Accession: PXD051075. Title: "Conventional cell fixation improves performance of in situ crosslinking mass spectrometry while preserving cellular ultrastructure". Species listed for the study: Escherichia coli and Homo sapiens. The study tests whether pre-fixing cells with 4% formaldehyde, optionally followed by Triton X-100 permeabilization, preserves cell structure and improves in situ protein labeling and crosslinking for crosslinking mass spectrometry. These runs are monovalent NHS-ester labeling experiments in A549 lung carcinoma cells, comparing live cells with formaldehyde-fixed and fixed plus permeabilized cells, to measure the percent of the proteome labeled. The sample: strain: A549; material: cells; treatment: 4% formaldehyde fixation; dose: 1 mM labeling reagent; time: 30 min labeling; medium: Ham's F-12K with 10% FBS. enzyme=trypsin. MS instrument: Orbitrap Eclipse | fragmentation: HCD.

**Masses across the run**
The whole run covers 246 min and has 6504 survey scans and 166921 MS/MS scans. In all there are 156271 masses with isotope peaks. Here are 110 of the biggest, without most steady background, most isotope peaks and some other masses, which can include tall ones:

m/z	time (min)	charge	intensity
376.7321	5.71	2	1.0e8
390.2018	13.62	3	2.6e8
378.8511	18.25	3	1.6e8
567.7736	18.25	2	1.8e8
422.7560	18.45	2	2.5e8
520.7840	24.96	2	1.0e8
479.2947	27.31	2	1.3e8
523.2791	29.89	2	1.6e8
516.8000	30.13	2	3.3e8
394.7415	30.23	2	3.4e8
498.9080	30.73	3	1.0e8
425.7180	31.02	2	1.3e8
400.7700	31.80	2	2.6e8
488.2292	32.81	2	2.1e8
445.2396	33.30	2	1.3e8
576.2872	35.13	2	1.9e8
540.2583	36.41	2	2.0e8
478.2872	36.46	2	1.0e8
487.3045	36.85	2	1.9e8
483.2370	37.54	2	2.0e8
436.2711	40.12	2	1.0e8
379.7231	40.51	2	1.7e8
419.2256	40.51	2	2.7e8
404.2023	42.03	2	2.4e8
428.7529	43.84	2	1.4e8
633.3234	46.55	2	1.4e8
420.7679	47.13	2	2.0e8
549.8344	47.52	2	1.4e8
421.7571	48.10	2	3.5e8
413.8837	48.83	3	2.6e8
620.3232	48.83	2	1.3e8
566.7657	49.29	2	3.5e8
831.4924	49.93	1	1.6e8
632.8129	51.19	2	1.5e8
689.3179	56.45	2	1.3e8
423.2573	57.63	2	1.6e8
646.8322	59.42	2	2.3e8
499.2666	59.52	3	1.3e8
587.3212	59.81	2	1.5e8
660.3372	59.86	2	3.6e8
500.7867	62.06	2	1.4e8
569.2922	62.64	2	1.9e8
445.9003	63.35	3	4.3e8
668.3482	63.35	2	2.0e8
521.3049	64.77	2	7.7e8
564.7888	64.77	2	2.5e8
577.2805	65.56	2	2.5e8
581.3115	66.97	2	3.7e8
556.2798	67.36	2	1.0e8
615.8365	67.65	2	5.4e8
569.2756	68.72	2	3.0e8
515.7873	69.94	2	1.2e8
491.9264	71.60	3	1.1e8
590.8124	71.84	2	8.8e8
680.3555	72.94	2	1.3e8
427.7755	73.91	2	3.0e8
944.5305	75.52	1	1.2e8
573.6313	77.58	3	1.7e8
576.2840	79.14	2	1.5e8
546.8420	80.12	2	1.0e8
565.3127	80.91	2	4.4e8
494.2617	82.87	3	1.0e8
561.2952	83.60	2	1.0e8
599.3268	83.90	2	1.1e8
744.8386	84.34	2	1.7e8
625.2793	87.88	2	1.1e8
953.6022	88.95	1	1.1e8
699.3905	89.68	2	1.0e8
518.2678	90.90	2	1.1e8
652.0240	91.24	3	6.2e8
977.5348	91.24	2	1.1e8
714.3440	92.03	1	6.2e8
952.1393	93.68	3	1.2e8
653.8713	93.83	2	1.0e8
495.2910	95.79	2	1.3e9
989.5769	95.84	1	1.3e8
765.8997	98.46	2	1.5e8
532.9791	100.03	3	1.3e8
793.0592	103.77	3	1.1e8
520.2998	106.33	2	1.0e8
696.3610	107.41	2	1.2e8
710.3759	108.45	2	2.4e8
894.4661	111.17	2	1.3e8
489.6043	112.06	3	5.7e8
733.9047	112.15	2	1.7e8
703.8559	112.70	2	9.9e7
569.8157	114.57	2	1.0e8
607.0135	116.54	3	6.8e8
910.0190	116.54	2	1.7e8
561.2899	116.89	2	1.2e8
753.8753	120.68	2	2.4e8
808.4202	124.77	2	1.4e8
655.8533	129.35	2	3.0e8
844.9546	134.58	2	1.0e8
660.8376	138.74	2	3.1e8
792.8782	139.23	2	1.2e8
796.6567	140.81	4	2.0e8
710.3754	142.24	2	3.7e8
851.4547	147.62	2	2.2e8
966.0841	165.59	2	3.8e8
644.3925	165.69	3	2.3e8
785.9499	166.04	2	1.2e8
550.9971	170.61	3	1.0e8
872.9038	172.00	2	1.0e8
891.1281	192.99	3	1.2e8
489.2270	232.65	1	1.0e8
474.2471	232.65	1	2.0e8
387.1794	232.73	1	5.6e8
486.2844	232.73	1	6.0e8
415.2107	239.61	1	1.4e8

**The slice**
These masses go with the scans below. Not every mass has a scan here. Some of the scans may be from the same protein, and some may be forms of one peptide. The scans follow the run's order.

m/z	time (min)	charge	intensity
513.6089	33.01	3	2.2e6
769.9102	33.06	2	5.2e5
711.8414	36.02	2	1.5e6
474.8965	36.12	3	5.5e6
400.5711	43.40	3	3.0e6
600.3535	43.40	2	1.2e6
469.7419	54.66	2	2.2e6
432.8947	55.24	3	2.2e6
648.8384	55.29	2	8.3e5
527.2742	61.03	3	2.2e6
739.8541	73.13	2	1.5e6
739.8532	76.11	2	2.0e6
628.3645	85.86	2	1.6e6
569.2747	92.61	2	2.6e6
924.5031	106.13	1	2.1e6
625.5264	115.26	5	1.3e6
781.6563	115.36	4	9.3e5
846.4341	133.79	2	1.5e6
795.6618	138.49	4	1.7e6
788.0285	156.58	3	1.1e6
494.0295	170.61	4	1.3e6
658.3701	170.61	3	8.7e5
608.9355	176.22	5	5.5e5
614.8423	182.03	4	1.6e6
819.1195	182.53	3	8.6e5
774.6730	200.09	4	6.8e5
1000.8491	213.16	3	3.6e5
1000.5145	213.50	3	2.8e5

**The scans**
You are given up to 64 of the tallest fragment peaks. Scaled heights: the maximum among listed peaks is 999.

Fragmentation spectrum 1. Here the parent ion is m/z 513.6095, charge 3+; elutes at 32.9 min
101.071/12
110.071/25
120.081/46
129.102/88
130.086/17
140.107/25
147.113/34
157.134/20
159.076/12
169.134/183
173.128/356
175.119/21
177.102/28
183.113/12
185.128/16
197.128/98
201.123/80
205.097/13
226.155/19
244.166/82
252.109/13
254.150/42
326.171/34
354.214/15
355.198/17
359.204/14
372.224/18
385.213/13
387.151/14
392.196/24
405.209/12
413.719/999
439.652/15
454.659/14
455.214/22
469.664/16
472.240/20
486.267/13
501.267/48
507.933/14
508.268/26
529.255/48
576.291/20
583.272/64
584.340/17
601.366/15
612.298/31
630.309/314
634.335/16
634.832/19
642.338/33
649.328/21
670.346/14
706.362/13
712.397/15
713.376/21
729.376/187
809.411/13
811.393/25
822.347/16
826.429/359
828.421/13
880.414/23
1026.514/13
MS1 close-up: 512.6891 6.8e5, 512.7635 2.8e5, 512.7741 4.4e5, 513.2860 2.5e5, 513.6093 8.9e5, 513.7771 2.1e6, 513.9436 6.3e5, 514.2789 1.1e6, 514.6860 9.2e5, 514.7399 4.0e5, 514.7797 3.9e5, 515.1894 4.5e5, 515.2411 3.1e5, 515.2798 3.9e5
Fragment ions: 147.113 y1, 392.196 y3, 529.255 y4, 642.338 y5, 713.376 y6, 1026.514 y9, 670.346 y12(2+), 584.340 b6, 712.397 b7, 129.102 y1-H2O, 130.086 y1-NH3, 183.113 b2-NH3, 254.150 b3-NH3, 809.411 b8-NH3, 405.209 b8-NH3(2+), 507.933 parent-NH3(3+), 157.134 internal-AL-CO, 185.128 internal-AL, 252.109 internal-HN, 101.071 imm. Q, 110.071 imm. H, 508.268 parent-NH3(3+) M+1
Sequences that fit:
#1 KAALEAQNALHNMK: 99%
Protein: CUGBP Elav-like family member 1 (CELF1, Q92879)
Likely co-fragmented peptide: SLPVEEQPK [z=2] - 201.123 b2, 244.166 y2, 372.224 y3, 501.267 y4, 630.309 y5, 729.376 y6, 826.429 y7

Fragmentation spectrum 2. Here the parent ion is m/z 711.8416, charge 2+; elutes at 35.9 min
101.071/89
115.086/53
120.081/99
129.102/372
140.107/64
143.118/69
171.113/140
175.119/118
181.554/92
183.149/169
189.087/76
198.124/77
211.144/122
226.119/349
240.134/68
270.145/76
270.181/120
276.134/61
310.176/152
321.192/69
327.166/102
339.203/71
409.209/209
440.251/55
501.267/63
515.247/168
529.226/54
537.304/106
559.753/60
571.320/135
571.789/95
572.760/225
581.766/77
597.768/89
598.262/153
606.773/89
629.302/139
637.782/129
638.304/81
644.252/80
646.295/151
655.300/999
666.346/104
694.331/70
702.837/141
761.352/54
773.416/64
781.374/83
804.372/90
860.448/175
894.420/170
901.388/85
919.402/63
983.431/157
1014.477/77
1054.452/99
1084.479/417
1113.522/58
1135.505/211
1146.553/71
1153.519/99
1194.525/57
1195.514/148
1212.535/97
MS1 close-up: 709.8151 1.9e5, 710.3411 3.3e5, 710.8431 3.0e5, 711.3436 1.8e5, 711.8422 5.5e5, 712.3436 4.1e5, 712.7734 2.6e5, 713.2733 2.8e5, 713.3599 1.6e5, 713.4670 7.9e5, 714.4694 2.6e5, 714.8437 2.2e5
Fragment ions: 409.209 y3, 537.304 y4, 666.346 y5, 781.374 y6, 983.431 y8, 1084.479 y9, 1212.535 y10, 606.773 y10(2+), 655.300 y11(2+), 211.144 b2, 339.203 b3, 440.251 b4, 1014.477 b9, 571.789 b10(2+), 629.302 b11(2+), 1194.525 y10-H2O, 1195.514 y10-NH3, 597.768 y10-H2O(2+), 598.262 y10-NH3(2+), 646.295 y11-H2O(2+), 321.192 b3-H2O, 183.149 a2, 702.837 parent-H2O(2+), 189.087 internal-TS, 198.124 internal-PQ-CO, 226.119 internal-PQ, 327.166 internal-PQT, 501.267 internal-DEKK, 529.226 internal-PQTSD, 644.252 internal-PQTSDD, 101.071 imm. Q, 120.081 imm. F
Sequences that fit:
#1 LPQTSDDEKKDF: 99%
Protein: SRA stem-loop-interacting RNA-binding protein, mitochondrial (SLIRP, Q9GZT3)

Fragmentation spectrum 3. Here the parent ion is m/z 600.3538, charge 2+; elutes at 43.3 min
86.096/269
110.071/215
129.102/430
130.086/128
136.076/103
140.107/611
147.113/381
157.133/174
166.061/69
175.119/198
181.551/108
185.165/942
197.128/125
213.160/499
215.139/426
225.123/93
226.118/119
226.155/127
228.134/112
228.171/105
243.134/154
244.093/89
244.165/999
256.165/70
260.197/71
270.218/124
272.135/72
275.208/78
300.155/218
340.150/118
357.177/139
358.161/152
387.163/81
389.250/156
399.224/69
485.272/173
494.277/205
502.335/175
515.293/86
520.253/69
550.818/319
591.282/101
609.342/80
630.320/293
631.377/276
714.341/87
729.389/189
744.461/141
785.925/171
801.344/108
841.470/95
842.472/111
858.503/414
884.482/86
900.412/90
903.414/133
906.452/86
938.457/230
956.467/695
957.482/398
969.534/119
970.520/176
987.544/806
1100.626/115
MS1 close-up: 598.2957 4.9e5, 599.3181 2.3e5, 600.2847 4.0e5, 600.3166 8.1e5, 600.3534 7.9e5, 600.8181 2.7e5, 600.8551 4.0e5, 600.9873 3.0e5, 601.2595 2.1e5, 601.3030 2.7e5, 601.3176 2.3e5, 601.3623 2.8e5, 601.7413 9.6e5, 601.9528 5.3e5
Fragment ions: 147.113 y1, 275.208 y2, 389.250 y3, 502.335 y4, 631.377 y5, 744.461 y6, 858.503 y7, 987.544 y8, 494.277 y8(2+), 1100.626 y9, 550.818 y9(2+), 213.160 b2, 129.102 y1-H2O, 130.086 y1-NH3, 841.470 y7-NH3, 969.534 y8-H2O, 970.520 y8-NH3, 485.272 y8-H2O(2+), 185.165 a2, 357.177 internal-LEN, 86.096 imm. L/I
Sequences that fit:
#1 VLENIELNKK: 99%
Protein: Eukaryotic translation initiation factor 3 subunit L (EIF3L, Q9Y262)

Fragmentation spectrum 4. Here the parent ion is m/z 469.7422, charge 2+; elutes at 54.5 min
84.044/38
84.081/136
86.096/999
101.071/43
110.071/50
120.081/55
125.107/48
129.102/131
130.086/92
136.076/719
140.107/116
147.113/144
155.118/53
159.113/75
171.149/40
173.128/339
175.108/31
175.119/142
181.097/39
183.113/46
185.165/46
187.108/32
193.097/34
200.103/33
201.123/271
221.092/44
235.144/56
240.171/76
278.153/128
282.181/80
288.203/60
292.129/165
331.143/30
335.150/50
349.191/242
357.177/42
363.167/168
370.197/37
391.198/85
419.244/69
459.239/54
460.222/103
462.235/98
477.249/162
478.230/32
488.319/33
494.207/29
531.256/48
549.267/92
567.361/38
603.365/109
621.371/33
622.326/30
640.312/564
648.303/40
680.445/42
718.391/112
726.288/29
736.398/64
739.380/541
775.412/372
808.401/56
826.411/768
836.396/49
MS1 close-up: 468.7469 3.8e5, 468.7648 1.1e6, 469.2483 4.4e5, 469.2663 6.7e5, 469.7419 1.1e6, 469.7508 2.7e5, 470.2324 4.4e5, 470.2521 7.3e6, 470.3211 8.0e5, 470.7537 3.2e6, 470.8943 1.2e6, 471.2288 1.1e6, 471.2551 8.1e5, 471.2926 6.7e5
Fragment ions: 175.119 y1, 288.203 y2, 419.244 y3, 603.365 y4, 718.391 y5, 775.412 y6, 221.092 b2, 193.097 a2, 357.177 internal-GDK(prop), 86.096 imm. L/I, 136.076 imm. Y
Sequences that fit:
#1 YGDK(prop)MLR: 75%
Protein: Eukaryotic translation initiation factor 3 subunit L (EIF3L, Q9Y262), if the peptide is right

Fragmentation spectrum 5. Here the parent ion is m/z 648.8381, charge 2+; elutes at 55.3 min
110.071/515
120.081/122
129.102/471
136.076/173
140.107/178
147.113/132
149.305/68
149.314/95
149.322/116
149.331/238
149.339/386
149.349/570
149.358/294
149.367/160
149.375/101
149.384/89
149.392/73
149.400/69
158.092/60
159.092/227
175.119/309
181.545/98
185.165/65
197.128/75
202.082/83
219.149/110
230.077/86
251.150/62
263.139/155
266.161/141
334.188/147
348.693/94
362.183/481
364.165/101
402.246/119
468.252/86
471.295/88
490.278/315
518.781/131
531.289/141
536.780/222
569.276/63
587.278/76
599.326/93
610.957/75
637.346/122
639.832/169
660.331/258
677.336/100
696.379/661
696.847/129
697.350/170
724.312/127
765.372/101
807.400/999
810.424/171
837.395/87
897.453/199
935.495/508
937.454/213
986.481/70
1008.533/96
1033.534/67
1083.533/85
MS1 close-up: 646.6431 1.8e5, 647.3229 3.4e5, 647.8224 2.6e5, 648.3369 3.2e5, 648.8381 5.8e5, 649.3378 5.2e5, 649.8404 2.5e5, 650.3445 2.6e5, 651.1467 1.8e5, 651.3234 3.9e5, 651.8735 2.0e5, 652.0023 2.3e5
Fragment ions: 175.119 y1, 402.246 y3, 531.289 y4, 660.331 y5, 807.400 y6, 935.495 y7, 468.252 y7(2+), 536.780 y8(2+), 362.183 b3, 490.278 b4, 637.346 b5, 158.092 y1-NH3, 197.128 a2, 334.188 a3, 639.832 parent-H2O(2+), 110.071 imm. H, 120.081 imm. F
Sequences that fit:
#1 (pyro)-QIHKFEELNR: 99%
Protein: Eukaryotic translation initiation factor 3 subunit L (EIF3L, Q9Y262)

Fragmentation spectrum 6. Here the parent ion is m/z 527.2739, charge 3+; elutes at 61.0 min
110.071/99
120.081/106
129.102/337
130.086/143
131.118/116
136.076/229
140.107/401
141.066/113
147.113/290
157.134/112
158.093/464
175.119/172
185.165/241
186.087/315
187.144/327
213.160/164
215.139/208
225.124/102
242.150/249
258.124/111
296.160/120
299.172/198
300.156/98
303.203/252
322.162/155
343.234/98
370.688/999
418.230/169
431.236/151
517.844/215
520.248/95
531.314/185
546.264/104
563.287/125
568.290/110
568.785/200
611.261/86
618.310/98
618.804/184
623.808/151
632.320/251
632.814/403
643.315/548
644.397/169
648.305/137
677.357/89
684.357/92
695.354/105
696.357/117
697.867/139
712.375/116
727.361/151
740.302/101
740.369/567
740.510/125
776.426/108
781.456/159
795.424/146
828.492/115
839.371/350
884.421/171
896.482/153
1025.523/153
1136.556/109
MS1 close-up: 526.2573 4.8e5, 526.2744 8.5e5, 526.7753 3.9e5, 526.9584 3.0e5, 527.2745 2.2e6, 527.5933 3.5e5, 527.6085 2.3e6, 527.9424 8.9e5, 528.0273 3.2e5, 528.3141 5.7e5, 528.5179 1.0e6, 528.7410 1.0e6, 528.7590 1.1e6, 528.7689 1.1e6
Fragment ions: 147.113 y1, 303.203 y3, 418.230 y4, 531.314 y5, 644.397 y6, 781.456 y7, 896.482 y8, 1025.523 y9, 697.867 y12(2+), 186.087 b2, 299.172 b3, 129.102 y1-H2O, 130.086 y1-NH3, 1136.556 y10-NH3, 568.290 y10-H2O(2+), 568.785 y10-NH3(2+), 632.320 y11-H2O(2+), 632.814 y11-NH3(2+), 158.093 a2, 110.071 imm. H
Sequences that fit:
#1 NALQQEN(deam)HIIDGVK: 99%
Protein: SRA stem-loop-interacting RNA-binding protein, mitochondrial (SLIRP, Q9GZT3)

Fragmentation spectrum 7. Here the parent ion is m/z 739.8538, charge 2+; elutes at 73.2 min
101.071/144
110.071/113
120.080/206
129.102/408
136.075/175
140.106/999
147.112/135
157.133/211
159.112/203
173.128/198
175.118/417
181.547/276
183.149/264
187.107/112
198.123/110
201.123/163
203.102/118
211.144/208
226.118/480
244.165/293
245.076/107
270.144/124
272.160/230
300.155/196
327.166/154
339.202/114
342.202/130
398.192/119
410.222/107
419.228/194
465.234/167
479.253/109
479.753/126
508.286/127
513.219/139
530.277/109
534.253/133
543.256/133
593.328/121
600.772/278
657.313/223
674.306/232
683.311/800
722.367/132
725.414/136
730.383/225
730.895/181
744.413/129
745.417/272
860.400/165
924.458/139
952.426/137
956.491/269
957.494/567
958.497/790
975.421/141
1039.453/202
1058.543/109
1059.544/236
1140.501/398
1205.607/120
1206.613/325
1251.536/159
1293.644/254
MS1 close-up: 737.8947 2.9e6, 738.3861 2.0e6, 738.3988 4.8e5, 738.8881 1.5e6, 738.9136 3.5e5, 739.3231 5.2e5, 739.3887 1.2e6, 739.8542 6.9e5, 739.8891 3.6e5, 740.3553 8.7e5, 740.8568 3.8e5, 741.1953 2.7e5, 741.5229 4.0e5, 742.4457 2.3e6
Relative to scan 2, this peptide measures about 56.02 Da heavier. Shared peaks include scan 2's b2 and b3. Moved by the same mass, divided by the ion's charge: scan 2's b11(2+) to 657.313, y3 to 465.234, y4 to 593.328, y5 to 722.367, y8 to 1039.453.
Fragment ions: 465.234 y3, 593.328 y4, 722.367 y5, 952.426 y7, 1039.453 y8, 1140.501 y9, 683.311 y11(2+), 211.144 b2, 339.202 b3, 657.313 b11(2+), 1251.536 y10-NH3, 674.306 y11-H2O(2+), 183.149 a2, 327.166 internal-PQT, 101.071 imm. Q, 120.080 imm. F
Sequences that fit:
#1 LPQTSDDEKK(prop)DF: 85%
Protein: SRA stem-loop-interacting RNA-binding protein, mitochondrial (SLIRP, Q9GZT3)

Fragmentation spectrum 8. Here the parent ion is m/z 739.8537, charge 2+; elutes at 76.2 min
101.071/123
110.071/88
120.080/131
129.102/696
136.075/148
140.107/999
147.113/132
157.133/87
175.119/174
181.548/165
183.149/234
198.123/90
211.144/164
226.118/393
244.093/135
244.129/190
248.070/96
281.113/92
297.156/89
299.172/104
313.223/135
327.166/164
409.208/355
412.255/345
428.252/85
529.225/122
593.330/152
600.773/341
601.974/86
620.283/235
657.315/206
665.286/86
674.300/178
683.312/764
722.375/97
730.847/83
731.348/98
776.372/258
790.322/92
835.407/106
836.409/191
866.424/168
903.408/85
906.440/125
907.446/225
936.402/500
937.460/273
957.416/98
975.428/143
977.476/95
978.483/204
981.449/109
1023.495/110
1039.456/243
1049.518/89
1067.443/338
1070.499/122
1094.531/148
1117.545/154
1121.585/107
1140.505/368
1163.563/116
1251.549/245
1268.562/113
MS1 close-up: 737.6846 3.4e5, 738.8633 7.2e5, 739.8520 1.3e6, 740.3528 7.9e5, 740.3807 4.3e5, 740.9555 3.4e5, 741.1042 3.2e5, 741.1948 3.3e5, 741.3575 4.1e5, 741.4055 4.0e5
The same precursor as scan 7, but 3 min later. A modification may sit on another residue here, which would move the fragments between the two sites. The peaks in common include that scan's b2, b11(2+), y4, y5, y8, y9 and y11(2+).
Fragment ions: 281.113 y2, 409.208 y3, 593.330 y4, 722.375 y5, 1039.456 y8, 1140.505 y9, 1268.562 y10, 683.312 y11(2+), 211.144 b2, 1070.499 b9, 657.315 b11(2+), 674.300 y11-H2O(2+), 183.149 a2, 730.847 parent-H2O(2+), 327.166 internal-PQT, 428.252 internal-K(prop)KD, 529.225 internal-PQTSD, 101.071 imm. Q, 120.080 imm. F, 731.348 parent-H2O(2+) M+1
Sequences that fit:
#1 LPQTSDDEK(prop)KDF: 85%
#2 LPQTSDDEKK(prop)DF: 5%
Protein: SRA stem-loop-interacting RNA-binding protein, mitochondrial (SLIRP, Q9GZT3)

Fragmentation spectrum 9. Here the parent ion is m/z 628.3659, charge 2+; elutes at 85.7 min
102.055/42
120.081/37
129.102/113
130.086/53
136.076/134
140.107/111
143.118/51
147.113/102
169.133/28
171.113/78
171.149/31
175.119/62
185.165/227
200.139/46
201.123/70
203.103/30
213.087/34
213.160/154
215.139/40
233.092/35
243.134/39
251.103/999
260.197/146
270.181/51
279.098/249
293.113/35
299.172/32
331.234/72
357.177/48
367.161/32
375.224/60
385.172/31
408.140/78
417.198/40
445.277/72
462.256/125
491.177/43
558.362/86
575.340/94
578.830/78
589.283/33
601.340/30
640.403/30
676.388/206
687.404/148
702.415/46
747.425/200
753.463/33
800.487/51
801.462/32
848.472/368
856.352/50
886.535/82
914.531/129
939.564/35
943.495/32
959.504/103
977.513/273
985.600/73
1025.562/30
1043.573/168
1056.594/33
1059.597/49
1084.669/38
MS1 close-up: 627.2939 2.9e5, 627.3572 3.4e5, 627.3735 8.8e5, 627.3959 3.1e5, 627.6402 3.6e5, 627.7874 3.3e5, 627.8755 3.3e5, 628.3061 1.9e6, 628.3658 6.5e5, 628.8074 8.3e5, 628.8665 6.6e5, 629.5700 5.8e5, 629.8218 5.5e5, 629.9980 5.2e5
Compared with scan 3, this peptide measures about 56.02 Da heavier. Shared peaks include scan 3's b2 and y1. Shifted by that mass: scan 3's y2 to 331.234, y3 to 445.277, y4 to 558.362, y5 to 687.404, y6 to 800.487.
Fragment ions: 147.113 y1, 331.234 y2, 445.277 y3, 558.362 y4, 687.404 y5, 800.487 y6, 914.531 y7, 1043.573 y8, 578.830 y9(2+), 213.160 b2, 129.102 y1-H2O, 130.086 y1-NH3, 1025.562 y8-H2O, 185.165 a2, 357.177 internal-LEN, 102.055 imm. E
Sequences that fit:
#1 VLENIELNK(prop)K: 90%
Protein: Eukaryotic translation initiation factor 3 subunit L (EIF3L, Q9Y262)

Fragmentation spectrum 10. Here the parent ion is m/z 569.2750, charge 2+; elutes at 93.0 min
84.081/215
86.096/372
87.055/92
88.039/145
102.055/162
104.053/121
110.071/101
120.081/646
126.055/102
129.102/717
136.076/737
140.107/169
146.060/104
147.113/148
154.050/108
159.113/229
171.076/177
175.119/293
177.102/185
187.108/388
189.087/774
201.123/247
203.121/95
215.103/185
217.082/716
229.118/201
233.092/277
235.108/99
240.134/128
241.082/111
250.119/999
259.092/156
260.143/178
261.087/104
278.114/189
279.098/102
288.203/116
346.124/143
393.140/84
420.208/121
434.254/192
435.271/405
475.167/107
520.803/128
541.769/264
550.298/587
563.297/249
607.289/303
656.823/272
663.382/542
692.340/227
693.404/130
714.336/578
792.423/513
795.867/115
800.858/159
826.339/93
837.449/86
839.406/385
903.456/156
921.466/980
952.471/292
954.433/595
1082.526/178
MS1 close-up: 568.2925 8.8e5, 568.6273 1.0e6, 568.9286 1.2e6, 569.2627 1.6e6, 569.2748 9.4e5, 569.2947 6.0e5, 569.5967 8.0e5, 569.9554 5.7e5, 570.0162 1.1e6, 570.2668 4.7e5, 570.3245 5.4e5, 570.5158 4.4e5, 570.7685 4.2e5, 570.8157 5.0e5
Fragment ions: 175.119 y1, 288.203 y2, 435.271 y3, 550.298 y4, 663.382 y5, 792.423 y6, 921.466 y7, 217.082 b2, 346.124 b3, 475.167 b4, 903.456 y7-H2O, 189.087 a2, 86.096 imm. L/I, 88.039 imm. D, 102.055 imm. E, 120.081 imm. F
Sequences that fit:
#1 SEEEIDFLR: 99%
Protein: Eukaryotic translation initiation factor 3 subunit L (EIF3L, Q9Y262)

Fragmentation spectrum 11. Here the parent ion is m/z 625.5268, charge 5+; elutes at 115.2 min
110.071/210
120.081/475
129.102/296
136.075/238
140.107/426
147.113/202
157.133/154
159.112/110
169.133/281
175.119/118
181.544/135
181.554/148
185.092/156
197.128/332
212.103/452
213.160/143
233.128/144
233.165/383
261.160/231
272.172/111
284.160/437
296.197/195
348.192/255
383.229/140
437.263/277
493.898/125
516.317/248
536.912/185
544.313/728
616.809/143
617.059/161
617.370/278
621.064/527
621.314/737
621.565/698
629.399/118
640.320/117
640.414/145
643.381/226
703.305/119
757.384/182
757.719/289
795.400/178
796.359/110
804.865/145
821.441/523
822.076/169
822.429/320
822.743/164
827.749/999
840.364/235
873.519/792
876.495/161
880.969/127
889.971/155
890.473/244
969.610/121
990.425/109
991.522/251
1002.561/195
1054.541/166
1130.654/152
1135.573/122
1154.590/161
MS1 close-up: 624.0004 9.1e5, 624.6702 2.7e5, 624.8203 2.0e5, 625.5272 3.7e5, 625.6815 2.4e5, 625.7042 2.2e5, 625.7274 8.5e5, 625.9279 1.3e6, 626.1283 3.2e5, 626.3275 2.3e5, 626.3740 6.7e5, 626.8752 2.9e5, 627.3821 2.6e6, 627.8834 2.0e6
Fragment ions: 147.113 y1, 516.317 y4, 629.399 y5, 873.519 y7, 437.263 y7(2+), 1002.561 y8, 1130.654 y9, 821.441 y13(2+), 889.971 y14(2+), 1135.573 y18(2+), 757.384 y18(3+), 795.400 y19(3+), 827.749 y20(3+), 261.160 b2, 348.192 b3, 544.313 b5, 643.381 b6, 129.102 y1-H2O, 880.969 y14-H2O(2+), 233.165 a2, 169.133 internal-PV-CO, 185.092 internal-SP, 197.128 internal-PV, 212.103 internal-PN, 284.160 internal-SPV, 296.197 internal-PVV, 383.229 internal-SPVV, 640.320 internal-PNYHK, 703.305 internal-PNYDNV, 110.071 imm. H, 120.081 imm. F, 136.075 imm. Y, 757.719 y18(3+) M+1, 890.473 y14(2+) M+1
Sequences that fit:
#1 FLSPVVPNYDNVHPNYHKEPFLQQLK: 99%
Protein: Eukaryotic translation initiation factor 3 subunit L (EIF3L, Q9Y262)

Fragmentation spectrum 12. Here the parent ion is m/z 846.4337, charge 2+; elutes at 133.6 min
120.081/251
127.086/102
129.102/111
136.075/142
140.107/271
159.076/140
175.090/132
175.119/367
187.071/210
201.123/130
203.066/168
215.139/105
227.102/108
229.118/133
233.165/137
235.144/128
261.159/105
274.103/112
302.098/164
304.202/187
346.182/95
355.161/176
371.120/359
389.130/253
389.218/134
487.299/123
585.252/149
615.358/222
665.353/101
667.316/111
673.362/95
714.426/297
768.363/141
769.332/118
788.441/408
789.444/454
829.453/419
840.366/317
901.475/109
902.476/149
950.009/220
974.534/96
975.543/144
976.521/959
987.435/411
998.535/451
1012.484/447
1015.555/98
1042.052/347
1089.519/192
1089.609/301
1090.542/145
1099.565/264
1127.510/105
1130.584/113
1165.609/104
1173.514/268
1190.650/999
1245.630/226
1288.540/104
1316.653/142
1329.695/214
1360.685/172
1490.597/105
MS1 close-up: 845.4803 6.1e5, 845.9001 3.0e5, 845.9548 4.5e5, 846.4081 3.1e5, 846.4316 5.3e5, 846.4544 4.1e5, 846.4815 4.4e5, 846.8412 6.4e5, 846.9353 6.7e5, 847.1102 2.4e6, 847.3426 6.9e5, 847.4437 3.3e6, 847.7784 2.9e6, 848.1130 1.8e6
Fragment ions: 714.426 y6, 976.521 y8, 1089.609 y9, 129.102 y1-H2O, 1329.695 y11-H2O, 665.353 y11-H2O(2+), 585.252 b5-H2O, 1316.653 b11-H2O, 120.081 imm. F
Sequences that fit:
#1 KSEEEIDFLRSNPK: 55%
Protein: Eukaryotic translation initiation factor 3 subunit L (EIF3L, Q9Y262), if the peptide is right
Likely co-fragmented peptide: AMDSDWFAENYMGR [z=2] - 175.119 y1, 769.332 y6, 840.366 y7, 987.435 y8, 1173.514 y9, 1288.540 y10, 1490.597 y12

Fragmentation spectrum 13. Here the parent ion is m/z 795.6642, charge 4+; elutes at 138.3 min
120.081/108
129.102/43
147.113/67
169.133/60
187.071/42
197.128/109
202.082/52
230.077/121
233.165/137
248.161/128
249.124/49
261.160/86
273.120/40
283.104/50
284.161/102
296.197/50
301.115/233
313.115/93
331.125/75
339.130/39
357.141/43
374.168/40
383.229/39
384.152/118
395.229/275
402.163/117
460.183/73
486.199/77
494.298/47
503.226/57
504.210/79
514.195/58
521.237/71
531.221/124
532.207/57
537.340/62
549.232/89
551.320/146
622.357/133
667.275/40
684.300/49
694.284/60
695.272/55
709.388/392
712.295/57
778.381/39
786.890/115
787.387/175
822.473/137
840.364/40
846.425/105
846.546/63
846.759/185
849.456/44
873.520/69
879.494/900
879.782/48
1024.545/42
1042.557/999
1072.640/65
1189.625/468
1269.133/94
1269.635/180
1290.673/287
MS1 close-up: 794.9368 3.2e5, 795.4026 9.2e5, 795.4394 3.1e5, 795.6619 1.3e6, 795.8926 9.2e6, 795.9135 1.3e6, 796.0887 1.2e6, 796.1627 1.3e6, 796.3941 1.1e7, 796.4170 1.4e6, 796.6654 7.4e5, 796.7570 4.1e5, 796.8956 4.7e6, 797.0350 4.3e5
Fragment ions: 147.113 y1, 873.520 y7, 849.456 y13(2+), 1024.545 y16(2+), 1269.133 y20(2+), 846.425 y20(3+), 261.160 b2, 129.102 y1-H2O, 233.165 a2, 120.081 imm. F, 846.759 y20(3+) M+1, 1269.635 y20(2+) M+1
Sequences that fit:
#1 FLSPVVPNYDNVHPNYHK(prop)EPFLQQLK: 30%
Protein: Eukaryotic translation initiation factor 3 subunit L (EIF3L, Q9Y262), if the peptide is right

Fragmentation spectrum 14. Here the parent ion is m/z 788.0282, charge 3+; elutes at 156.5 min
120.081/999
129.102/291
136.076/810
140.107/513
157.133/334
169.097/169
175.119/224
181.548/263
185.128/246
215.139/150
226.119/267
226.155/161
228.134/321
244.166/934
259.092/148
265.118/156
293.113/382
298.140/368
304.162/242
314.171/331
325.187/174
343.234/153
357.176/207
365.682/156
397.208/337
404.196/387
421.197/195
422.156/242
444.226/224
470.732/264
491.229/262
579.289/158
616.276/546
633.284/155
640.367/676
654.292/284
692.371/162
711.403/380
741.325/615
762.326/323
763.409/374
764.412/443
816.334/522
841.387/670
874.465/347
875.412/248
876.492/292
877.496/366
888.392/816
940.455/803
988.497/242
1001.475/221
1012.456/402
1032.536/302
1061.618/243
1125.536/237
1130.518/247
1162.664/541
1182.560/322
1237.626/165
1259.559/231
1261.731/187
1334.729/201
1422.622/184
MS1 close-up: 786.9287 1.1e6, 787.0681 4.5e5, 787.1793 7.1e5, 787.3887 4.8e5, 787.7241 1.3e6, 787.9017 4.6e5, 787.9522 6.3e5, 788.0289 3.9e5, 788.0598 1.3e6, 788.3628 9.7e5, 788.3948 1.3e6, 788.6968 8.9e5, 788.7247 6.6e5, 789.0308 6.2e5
Fragment ions: 244.166 y2, 404.196 y3, 491.229 y4, 654.292 y5, 741.325 y6, 888.392 y7, 1001.475 y8, 1130.518 y9, 1259.559 y10, 1422.622 y11, 444.226 b3, 616.276 b5, 841.387 b7, 421.197 b7(2+), 940.455 b8, 470.732 b8(2+), 129.102 y1-H2O, 226.155 y2-H2O, 325.187 internal-PQV, 357.176 internal-K(prop)GD, 422.156 internal-YEE, 120.081 imm. F, 136.076 imm. Y
Sequences that fit:
#1 MQK(prop)GDPQVYEELFSYSC(cam)PK: 70%
Protein: Eukaryotic translation initiation factor 3 subunit L (EIF3L, Q9Y262), if the peptide is right

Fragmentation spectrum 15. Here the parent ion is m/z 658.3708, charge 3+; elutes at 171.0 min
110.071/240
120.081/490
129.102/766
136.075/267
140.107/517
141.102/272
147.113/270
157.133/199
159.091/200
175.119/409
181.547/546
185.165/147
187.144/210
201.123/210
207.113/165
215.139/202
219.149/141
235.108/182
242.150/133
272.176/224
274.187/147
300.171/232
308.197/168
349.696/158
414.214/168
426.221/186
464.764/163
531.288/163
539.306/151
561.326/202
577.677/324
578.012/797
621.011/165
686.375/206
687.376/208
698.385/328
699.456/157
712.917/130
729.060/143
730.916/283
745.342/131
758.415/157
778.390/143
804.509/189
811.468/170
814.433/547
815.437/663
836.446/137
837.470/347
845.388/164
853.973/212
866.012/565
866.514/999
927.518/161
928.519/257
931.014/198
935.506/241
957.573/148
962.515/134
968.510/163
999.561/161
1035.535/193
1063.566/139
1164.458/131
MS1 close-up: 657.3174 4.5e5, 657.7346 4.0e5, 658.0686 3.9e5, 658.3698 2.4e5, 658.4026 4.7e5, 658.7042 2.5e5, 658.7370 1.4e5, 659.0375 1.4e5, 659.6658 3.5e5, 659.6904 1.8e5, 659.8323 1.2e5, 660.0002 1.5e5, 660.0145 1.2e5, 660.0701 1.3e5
Fragment ions: 147.113 y1, 561.326 y5, 698.385 y6, 349.696 y6(2+), 811.468 y7, 730.916 y13(2+), 837.470 y15(2+), 300.171 b2, 414.214 b3, 836.446 b7, 1063.566 b9, 129.102 y1-H2O, 272.176 a2, 110.071 imm. H, 159.091 imm. W
Sequences that fit:
#1 IWNVHSVLNVLHSLVDK: 99%
Protein: Eukaryotic translation initiation factor 3 subunit L (EIF3L, Q9Y262)

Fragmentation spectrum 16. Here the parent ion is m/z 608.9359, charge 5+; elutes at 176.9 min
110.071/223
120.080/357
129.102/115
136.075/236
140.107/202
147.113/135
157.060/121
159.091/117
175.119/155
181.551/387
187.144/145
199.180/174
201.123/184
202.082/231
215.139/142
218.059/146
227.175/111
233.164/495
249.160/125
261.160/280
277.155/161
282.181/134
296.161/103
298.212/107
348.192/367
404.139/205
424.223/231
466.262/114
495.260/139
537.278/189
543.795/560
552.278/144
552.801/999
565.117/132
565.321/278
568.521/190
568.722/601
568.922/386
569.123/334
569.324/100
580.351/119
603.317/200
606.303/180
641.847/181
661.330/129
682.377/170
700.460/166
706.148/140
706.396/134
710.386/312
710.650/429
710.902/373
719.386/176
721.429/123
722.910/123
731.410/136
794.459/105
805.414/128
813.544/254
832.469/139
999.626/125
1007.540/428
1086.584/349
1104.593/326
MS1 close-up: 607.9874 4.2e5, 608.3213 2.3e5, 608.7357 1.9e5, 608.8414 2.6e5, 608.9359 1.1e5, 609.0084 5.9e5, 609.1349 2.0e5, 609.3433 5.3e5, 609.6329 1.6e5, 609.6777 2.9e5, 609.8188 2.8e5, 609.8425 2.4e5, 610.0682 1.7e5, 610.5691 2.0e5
Fragment ions: 175.119 y1, 603.317 y5, 731.410 y6, 641.847 y11(2+), 682.377 y18(3+), 568.521 y24(5+), 202.082 b2, 110.071 imm. H, 159.091 imm. W, 568.722 y24(5+) M+1, 568.922 y24(5+) M+2, 569.123 y24(5+) M+3
Sequences that fit:
#1 SNPK(prop)IWNVHSVLNVLHSLVDKSNINR isolated at M+1: 40%
Protein: Eukaryotic translation initiation factor 3 subunit L (EIF3L, Q9Y262), if the peptide is right

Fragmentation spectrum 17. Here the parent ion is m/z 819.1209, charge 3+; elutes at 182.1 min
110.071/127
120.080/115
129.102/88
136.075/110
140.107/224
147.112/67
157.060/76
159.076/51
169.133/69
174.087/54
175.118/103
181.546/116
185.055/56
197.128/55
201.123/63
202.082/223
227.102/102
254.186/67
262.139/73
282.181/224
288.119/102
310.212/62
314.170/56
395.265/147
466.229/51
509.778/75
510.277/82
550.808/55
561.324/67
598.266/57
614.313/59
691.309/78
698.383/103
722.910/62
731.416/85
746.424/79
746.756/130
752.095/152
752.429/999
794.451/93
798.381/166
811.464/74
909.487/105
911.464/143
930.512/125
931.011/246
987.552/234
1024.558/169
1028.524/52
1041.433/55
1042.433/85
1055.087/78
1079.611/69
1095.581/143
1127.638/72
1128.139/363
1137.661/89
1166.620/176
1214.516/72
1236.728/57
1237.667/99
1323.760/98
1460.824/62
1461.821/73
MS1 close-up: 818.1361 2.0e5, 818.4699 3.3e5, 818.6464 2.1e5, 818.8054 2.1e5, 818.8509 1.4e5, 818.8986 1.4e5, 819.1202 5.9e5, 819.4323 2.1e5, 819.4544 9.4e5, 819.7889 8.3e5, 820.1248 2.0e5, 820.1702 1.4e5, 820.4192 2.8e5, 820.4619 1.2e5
Against scan 15, the neutral mass is about 482.25 Da heavier. Shared peaks include scan 15's y1, y5, y6 and y7.
Fragment ions: 147.112 y1, 262.139 y2, 561.324 y5, 698.383 y6, 811.464 y7, 1137.661 y10, 1236.728 y11, 1323.760 y12, 1460.824 y13, 930.512 y16(2+), 1127.638 y19(2+), 752.095 y19(3+), 202.082 b2, 129.102 y1-H2O, 185.055 b2-NH3, 466.229 b4-NH3, 174.087 a2, 395.265 internal-PK(prop)I, 794.451 internal-PK(prop)IWNV, 110.071 imm. H, 931.011 y16(2+) M+1, 1461.821 y13 M+1
Sequences that fit:
#1 SNPK(prop)IWNVHSVLNVLHSLVDK: 90%
Protein: Eukaryotic translation initiation factor 3 subunit L (EIF3L, Q9Y262)

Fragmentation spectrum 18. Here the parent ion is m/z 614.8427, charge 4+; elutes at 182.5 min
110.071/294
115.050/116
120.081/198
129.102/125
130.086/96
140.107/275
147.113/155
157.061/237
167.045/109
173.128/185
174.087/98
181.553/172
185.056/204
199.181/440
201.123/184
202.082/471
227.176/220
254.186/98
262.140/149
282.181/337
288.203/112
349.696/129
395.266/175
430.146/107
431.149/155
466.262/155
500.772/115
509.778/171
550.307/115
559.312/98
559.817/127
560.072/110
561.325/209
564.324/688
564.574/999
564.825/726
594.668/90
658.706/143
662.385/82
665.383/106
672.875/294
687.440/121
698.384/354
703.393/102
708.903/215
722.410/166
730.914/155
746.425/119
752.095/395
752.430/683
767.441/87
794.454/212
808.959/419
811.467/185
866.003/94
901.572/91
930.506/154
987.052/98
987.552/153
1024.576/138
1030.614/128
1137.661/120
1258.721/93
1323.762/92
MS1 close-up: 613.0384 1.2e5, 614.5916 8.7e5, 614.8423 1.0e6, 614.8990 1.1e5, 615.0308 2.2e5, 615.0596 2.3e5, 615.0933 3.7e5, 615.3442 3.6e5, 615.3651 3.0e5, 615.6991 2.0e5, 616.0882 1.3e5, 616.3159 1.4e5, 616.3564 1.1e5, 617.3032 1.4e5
Fragment ions: 147.113 y1, 262.140 y2, 561.325 y5, 698.384 y6, 349.696 y6(2+), 811.467 y7, 1024.576 y9, 1137.661 y10, 1323.762 y12, 662.385 y12(2+), 730.914 y13(2+), 930.506 y16(2+), 987.052 y17(2+), 752.095 y19(3+), 564.324 y19(4+), 202.082 b2, 129.102 y1-H2O, 130.086 y1-NH3, 185.056 b2-NH3, 174.087 a2, 395.266 internal-PK(prop)I, 794.454 internal-PK(prop)IWNV, 110.071 imm. H, 564.574 y19(4+) M+1, 564.825 y19(4+) M+2, 752.430 y19(3+) M+1, 987.552 y17(2+) M+1
Sequences that fit:
#1 SNPK(prop)IWNVHSVLNVLHSLVDK isolated at M+1: 90%
Protein: Eukaryotic translation initiation factor 3 subunit L (EIF3L, Q9Y262)

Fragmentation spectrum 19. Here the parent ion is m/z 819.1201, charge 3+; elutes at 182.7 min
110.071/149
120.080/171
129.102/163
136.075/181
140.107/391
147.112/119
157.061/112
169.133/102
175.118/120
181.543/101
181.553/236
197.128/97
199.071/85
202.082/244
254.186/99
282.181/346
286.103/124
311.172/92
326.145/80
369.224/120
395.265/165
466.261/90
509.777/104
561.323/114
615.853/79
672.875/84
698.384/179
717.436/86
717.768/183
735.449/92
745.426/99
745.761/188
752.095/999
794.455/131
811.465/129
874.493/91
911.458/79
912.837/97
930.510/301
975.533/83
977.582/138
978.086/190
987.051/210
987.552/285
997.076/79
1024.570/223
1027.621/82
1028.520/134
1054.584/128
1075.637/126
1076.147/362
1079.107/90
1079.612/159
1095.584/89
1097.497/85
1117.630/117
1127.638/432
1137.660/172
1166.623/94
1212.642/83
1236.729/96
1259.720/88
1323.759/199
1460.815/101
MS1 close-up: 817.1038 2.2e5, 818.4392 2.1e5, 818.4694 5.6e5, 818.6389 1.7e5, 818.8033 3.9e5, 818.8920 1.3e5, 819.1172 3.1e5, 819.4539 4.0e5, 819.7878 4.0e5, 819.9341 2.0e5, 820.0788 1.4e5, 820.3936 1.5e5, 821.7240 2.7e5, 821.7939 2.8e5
The same precursor as scan 17. Recurring here: that scan's y7, y10, y11, y12, y13, y16(2+), y19(2+) and y19(3+).
Fragment ions: 147.112 y1, 561.323 y5, 698.384 y6, 811.465 y7, 1024.570 y9, 1137.660 y10, 1236.729 y11, 1323.759 y12, 1460.815 y13, 930.510 y16(2+), 987.051 y17(2+), 1079.107 y18(2+), 1127.638 y19(2+), 752.095 y19(3+), 202.082 b2, 129.102 y1-H2O, 395.265 internal-PK(prop)I, 794.455 internal-PK(prop)IWNV, 110.071 imm. H, 987.552 y17(2+) M+1, 1079.612 y18(2+) M+1
Sequences that fit:
#1 SNPK(prop)IWNVHSVLNVLHSLVDK: 90%
Protein: Eukaryotic translation initiation factor 3 subunit L (EIF3L, Q9Y262)

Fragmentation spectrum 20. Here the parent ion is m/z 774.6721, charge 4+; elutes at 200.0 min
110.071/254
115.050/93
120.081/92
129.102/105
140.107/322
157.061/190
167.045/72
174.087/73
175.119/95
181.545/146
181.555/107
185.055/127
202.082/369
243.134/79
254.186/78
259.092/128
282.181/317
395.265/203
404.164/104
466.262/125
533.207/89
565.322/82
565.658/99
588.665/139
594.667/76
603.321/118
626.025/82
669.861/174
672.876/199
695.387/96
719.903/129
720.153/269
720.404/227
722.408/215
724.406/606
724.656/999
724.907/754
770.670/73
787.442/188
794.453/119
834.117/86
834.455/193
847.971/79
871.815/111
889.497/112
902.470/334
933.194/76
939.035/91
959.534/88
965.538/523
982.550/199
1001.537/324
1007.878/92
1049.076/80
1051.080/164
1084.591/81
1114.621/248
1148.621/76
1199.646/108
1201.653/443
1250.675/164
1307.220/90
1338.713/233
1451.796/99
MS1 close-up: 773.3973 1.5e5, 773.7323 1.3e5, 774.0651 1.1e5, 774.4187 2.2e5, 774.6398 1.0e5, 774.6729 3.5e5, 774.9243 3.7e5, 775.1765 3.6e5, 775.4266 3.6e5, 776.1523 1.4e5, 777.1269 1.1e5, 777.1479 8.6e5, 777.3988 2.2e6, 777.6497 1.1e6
Against scan 17, the neutral mass is about 640.32 Da heavier. Shared peaks include scan 17's b2. Shifted by that mass: scan 17's y1 to 787.442 (y6 here), y2 to 902.470 (y7 here), y5 to 1201.653 (y10 here), y6 to 1338.713 (y11 here), y7 to 1451.796 (y12 here).
Fragment ions: 175.119 y1, 603.321 y5, 787.442 y6, 902.470 y7, 1001.537 y8, 1114.621 y9, 1201.653 y10, 1338.713 y11, 669.861 y11(2+), 1451.796 y12, 889.497 y15(2+), 939.035 y16(2+), 982.550 y17(2+), 1051.080 y18(2+), 1250.675 y21(2+), 834.117 y21(3+), 1307.220 y22(2+), 871.815 y22(3+), 933.194 y23(3+), 965.538 y24(3+), 724.406 y24(4+), 202.082 b2, 1148.621 y20-H2O(2+), 185.055 b2-NH3, 174.087 a2, 254.186 internal-PK(prop)-CO, 282.181 internal-PK(prop), 395.265 internal-PK(prop)I, 695.387 internal-PK(prop)IWN, 794.453 internal-PK(prop)IWNV, 110.071 imm. H, 724.656 y24(4+) M+1, 724.907 y24(4+) M+2, 834.455 y21(3+) M+1
Sequences that fit:
#1 SNPK(prop)IWNVHSVLNVLHSLVDK(prop)SNINR: 90%
Protein: Eukaryotic translation initiation factor 3 subunit L (EIF3L, Q9Y262)

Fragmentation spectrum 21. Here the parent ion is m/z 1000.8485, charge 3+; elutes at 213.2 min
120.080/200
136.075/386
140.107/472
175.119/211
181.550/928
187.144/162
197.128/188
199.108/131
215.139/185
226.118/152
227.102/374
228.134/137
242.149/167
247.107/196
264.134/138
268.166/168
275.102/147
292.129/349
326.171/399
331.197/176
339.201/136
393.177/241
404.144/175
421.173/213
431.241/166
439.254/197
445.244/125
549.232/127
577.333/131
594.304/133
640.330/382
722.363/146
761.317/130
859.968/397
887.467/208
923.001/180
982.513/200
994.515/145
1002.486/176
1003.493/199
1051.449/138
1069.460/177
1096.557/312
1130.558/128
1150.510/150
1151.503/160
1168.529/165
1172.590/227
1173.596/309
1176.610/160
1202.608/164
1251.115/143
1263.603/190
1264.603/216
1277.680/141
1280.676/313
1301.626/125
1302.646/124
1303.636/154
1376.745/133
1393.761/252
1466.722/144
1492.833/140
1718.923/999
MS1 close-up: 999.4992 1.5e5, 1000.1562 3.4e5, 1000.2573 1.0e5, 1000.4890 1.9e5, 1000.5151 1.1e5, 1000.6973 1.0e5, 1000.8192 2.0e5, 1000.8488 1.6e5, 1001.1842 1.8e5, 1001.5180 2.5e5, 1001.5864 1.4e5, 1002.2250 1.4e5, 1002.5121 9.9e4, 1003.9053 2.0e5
Fragment ions: 431.241 y3, 594.304 y4, 722.363 y5, 982.513 y7, 1096.557 y8, 1280.676 y9, 1393.761 y10, 1492.833 y11, 1718.923 y13, 859.968 y13(2+), 292.129 b2, 421.173 b3, 549.232 b4, 1069.460 b8, 1168.529 b9, 1376.745 y10-NH3, 275.102 b2-NH3, 404.144 b3-NH3, 761.317 b6-NH3, 1051.449 b8-H2O, 1150.510 b9-H2O, 1151.503 b9-NH3, 1263.603 b10-H2O, 264.134 a2, 393.177 a3, 994.515 parent-H2O(3+), 199.108 internal-PE-CO, 227.102 internal-PE, 228.134 internal-QV, 242.149 internal-IQ, 326.171 internal-PEV, 439.254 internal-VIPE, 120.080 imm. F, 136.075 imm. Y, 1264.603 b10-H2O M+1
Sequences that fit:
#1 QYEQQTYQVIPEVIK(prop)NFIQYFHK isolated at M+1: 90%
Protein: Eukaryotic translation initiation factor 3 subunit L (EIF3L, Q9Y262)

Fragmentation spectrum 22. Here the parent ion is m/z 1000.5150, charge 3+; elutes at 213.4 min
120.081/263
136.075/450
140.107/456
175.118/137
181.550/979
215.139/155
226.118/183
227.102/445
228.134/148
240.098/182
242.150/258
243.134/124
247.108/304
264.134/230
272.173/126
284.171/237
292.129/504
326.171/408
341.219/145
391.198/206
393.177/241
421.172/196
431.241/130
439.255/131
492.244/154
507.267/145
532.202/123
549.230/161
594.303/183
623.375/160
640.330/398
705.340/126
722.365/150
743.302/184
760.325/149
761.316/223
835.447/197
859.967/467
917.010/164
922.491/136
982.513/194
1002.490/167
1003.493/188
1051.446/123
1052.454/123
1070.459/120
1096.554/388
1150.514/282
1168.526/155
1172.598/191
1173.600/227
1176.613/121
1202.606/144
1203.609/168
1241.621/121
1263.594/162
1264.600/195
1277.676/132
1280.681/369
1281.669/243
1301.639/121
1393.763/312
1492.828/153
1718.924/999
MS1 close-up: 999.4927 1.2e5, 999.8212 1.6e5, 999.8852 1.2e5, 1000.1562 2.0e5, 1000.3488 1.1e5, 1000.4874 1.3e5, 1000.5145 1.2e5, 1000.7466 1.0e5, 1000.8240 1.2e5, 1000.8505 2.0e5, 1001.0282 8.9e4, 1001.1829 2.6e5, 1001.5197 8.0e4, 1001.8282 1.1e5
Fragment ions: 284.171 y2, 431.241 y3, 594.303 y4, 722.365 y5, 835.447 y6, 982.513 y7, 1096.554 y8, 1280.681 y9, 1393.763 y10, 1492.828 y11, 1718.924 y13, 859.967 y13(2+), 292.129 b2, 421.172 b3, 549.230 b4, 1168.526 b9, 1203.609 b19(2+), 705.340 y5-NH3, 1281.669 y20-NH3(2+), 532.202 b4-NH3, 760.325 b6-H2O, 761.316 b6-NH3, 1051.446 b8-H2O, 1150.514 b9-H2O, 1263.594 b10-H2O, 264.134 a2, 393.177 a3, 227.102 internal-PE, 228.134 internal-QV, 242.150 internal-IQ, 326.171 internal-PEV, 341.219 internal-QVI, 391.198 internal-YQV, 439.255 internal-VIPE, 492.244 internal-TYQV, 623.375 internal-PEVIK(prop), 120.081 imm. F, 136.075 imm. Y, 1052.454 b8-H2O M+1, 1264.600 b10-H2O M+1
Sequences that fit:
#1 QYEQQTYQVIPEVIK(prop)NFIQYFHK: 90%
Protein: Eukaryotic translation initiation factor 3 subunit L (EIF3L, Q9Y262)

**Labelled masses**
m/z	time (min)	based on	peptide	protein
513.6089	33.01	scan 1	KAALEAQNALHNMK	CELF1
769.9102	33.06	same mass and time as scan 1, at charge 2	KAALEAQNALHNMK	CELF1
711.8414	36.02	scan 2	LPQTSDDEKKDF	SLIRP
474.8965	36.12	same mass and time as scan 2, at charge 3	LPQTSDDEKKDF	SLIRP
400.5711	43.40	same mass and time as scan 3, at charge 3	VLENIELNKK	EIF3L
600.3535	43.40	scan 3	VLENIELNKK	EIF3L
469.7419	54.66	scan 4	YGDK(prop)MLR (uncertain)	EIF3L, if the peptide is right
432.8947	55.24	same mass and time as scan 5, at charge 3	(pyro)-QIHKFEELNR	EIF3L
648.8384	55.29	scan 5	(pyro)-QIHKFEELNR	EIF3L
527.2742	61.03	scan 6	NALQQEN(deam)HIIDGVK	SLIRP
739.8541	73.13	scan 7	LPQTSDDEKK(prop)DF	SLIRP
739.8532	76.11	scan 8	LPQTSDDEK(prop)KDF (site uncertain)	SLIRP
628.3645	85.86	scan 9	VLENIELNK(prop)K	EIF3L
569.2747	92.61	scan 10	SEEEIDFLR	EIF3L
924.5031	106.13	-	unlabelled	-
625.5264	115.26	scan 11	FLSPVVPNYDNVHPNYHKEPFLQQLK	EIF3L
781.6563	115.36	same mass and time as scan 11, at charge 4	FLSPVVPNYDNVHPNYHKEPFLQQLK	EIF3L
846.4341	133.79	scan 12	KSEEEIDFLRSNPK (uncertain)	EIF3L, if the peptide is right
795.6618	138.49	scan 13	FLSPVVPNYDNVHPNYHK(prop)EPFLQQLK (only a guess)	EIF3L, if the peptide is right
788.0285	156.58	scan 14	MQK(prop)GDPQVYEELFSYSC(cam)PK (uncertain)	EIF3L, if the peptide is right
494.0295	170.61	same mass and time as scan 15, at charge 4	IWNVHSVLNVLHSLVDK	EIF3L
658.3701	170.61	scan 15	IWNVHSVLNVLHSLVDK	EIF3L
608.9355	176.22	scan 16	SNPK(prop)IWNVHSVLNVLHSLVDKSNINR isolated at M+1 (only a guess)	EIF3L, if the peptide is right
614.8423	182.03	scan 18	SNPK(prop)IWNVHSVLNVLHSLVDK isolated at M+1	EIF3L
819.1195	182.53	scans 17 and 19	SNPK(prop)IWNVHSVLNVLHSLVDK	EIF3L
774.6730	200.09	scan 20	SNPK(prop)IWNVHSVLNVLHSLVDK(prop)SNINR	EIF3L
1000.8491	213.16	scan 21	QYEQQTYQVIPEVIK(prop)NFIQYFHK isolated at M+1	EIF3L
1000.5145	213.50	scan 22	QYEQQTYQVIPEVIK(prop)NFIQYFHK	EIF3L

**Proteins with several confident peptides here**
- Scans 2, 6, 7 and 8: 2 peptides of SRA stem-loop-interacting RNA-binding protein, mitochondrial (SLIRP, Q9GZT3). These scans cover residues 75-88 and 98-109 of its 109 residues.
- Scans 3, 5, 9, 10, 11, 15, 17, 18, 19, 20, 21 and 22: 8 peptides of Eukaryotic translation initiation factor 3 subunit L (EIF3L, Q9Y262). These scans cover residues 39-61, 208-242, 293-302, 420-445 and 546-555 of its 564 residues. Scans 4, 12, 13, 14 and 16 may belong here too.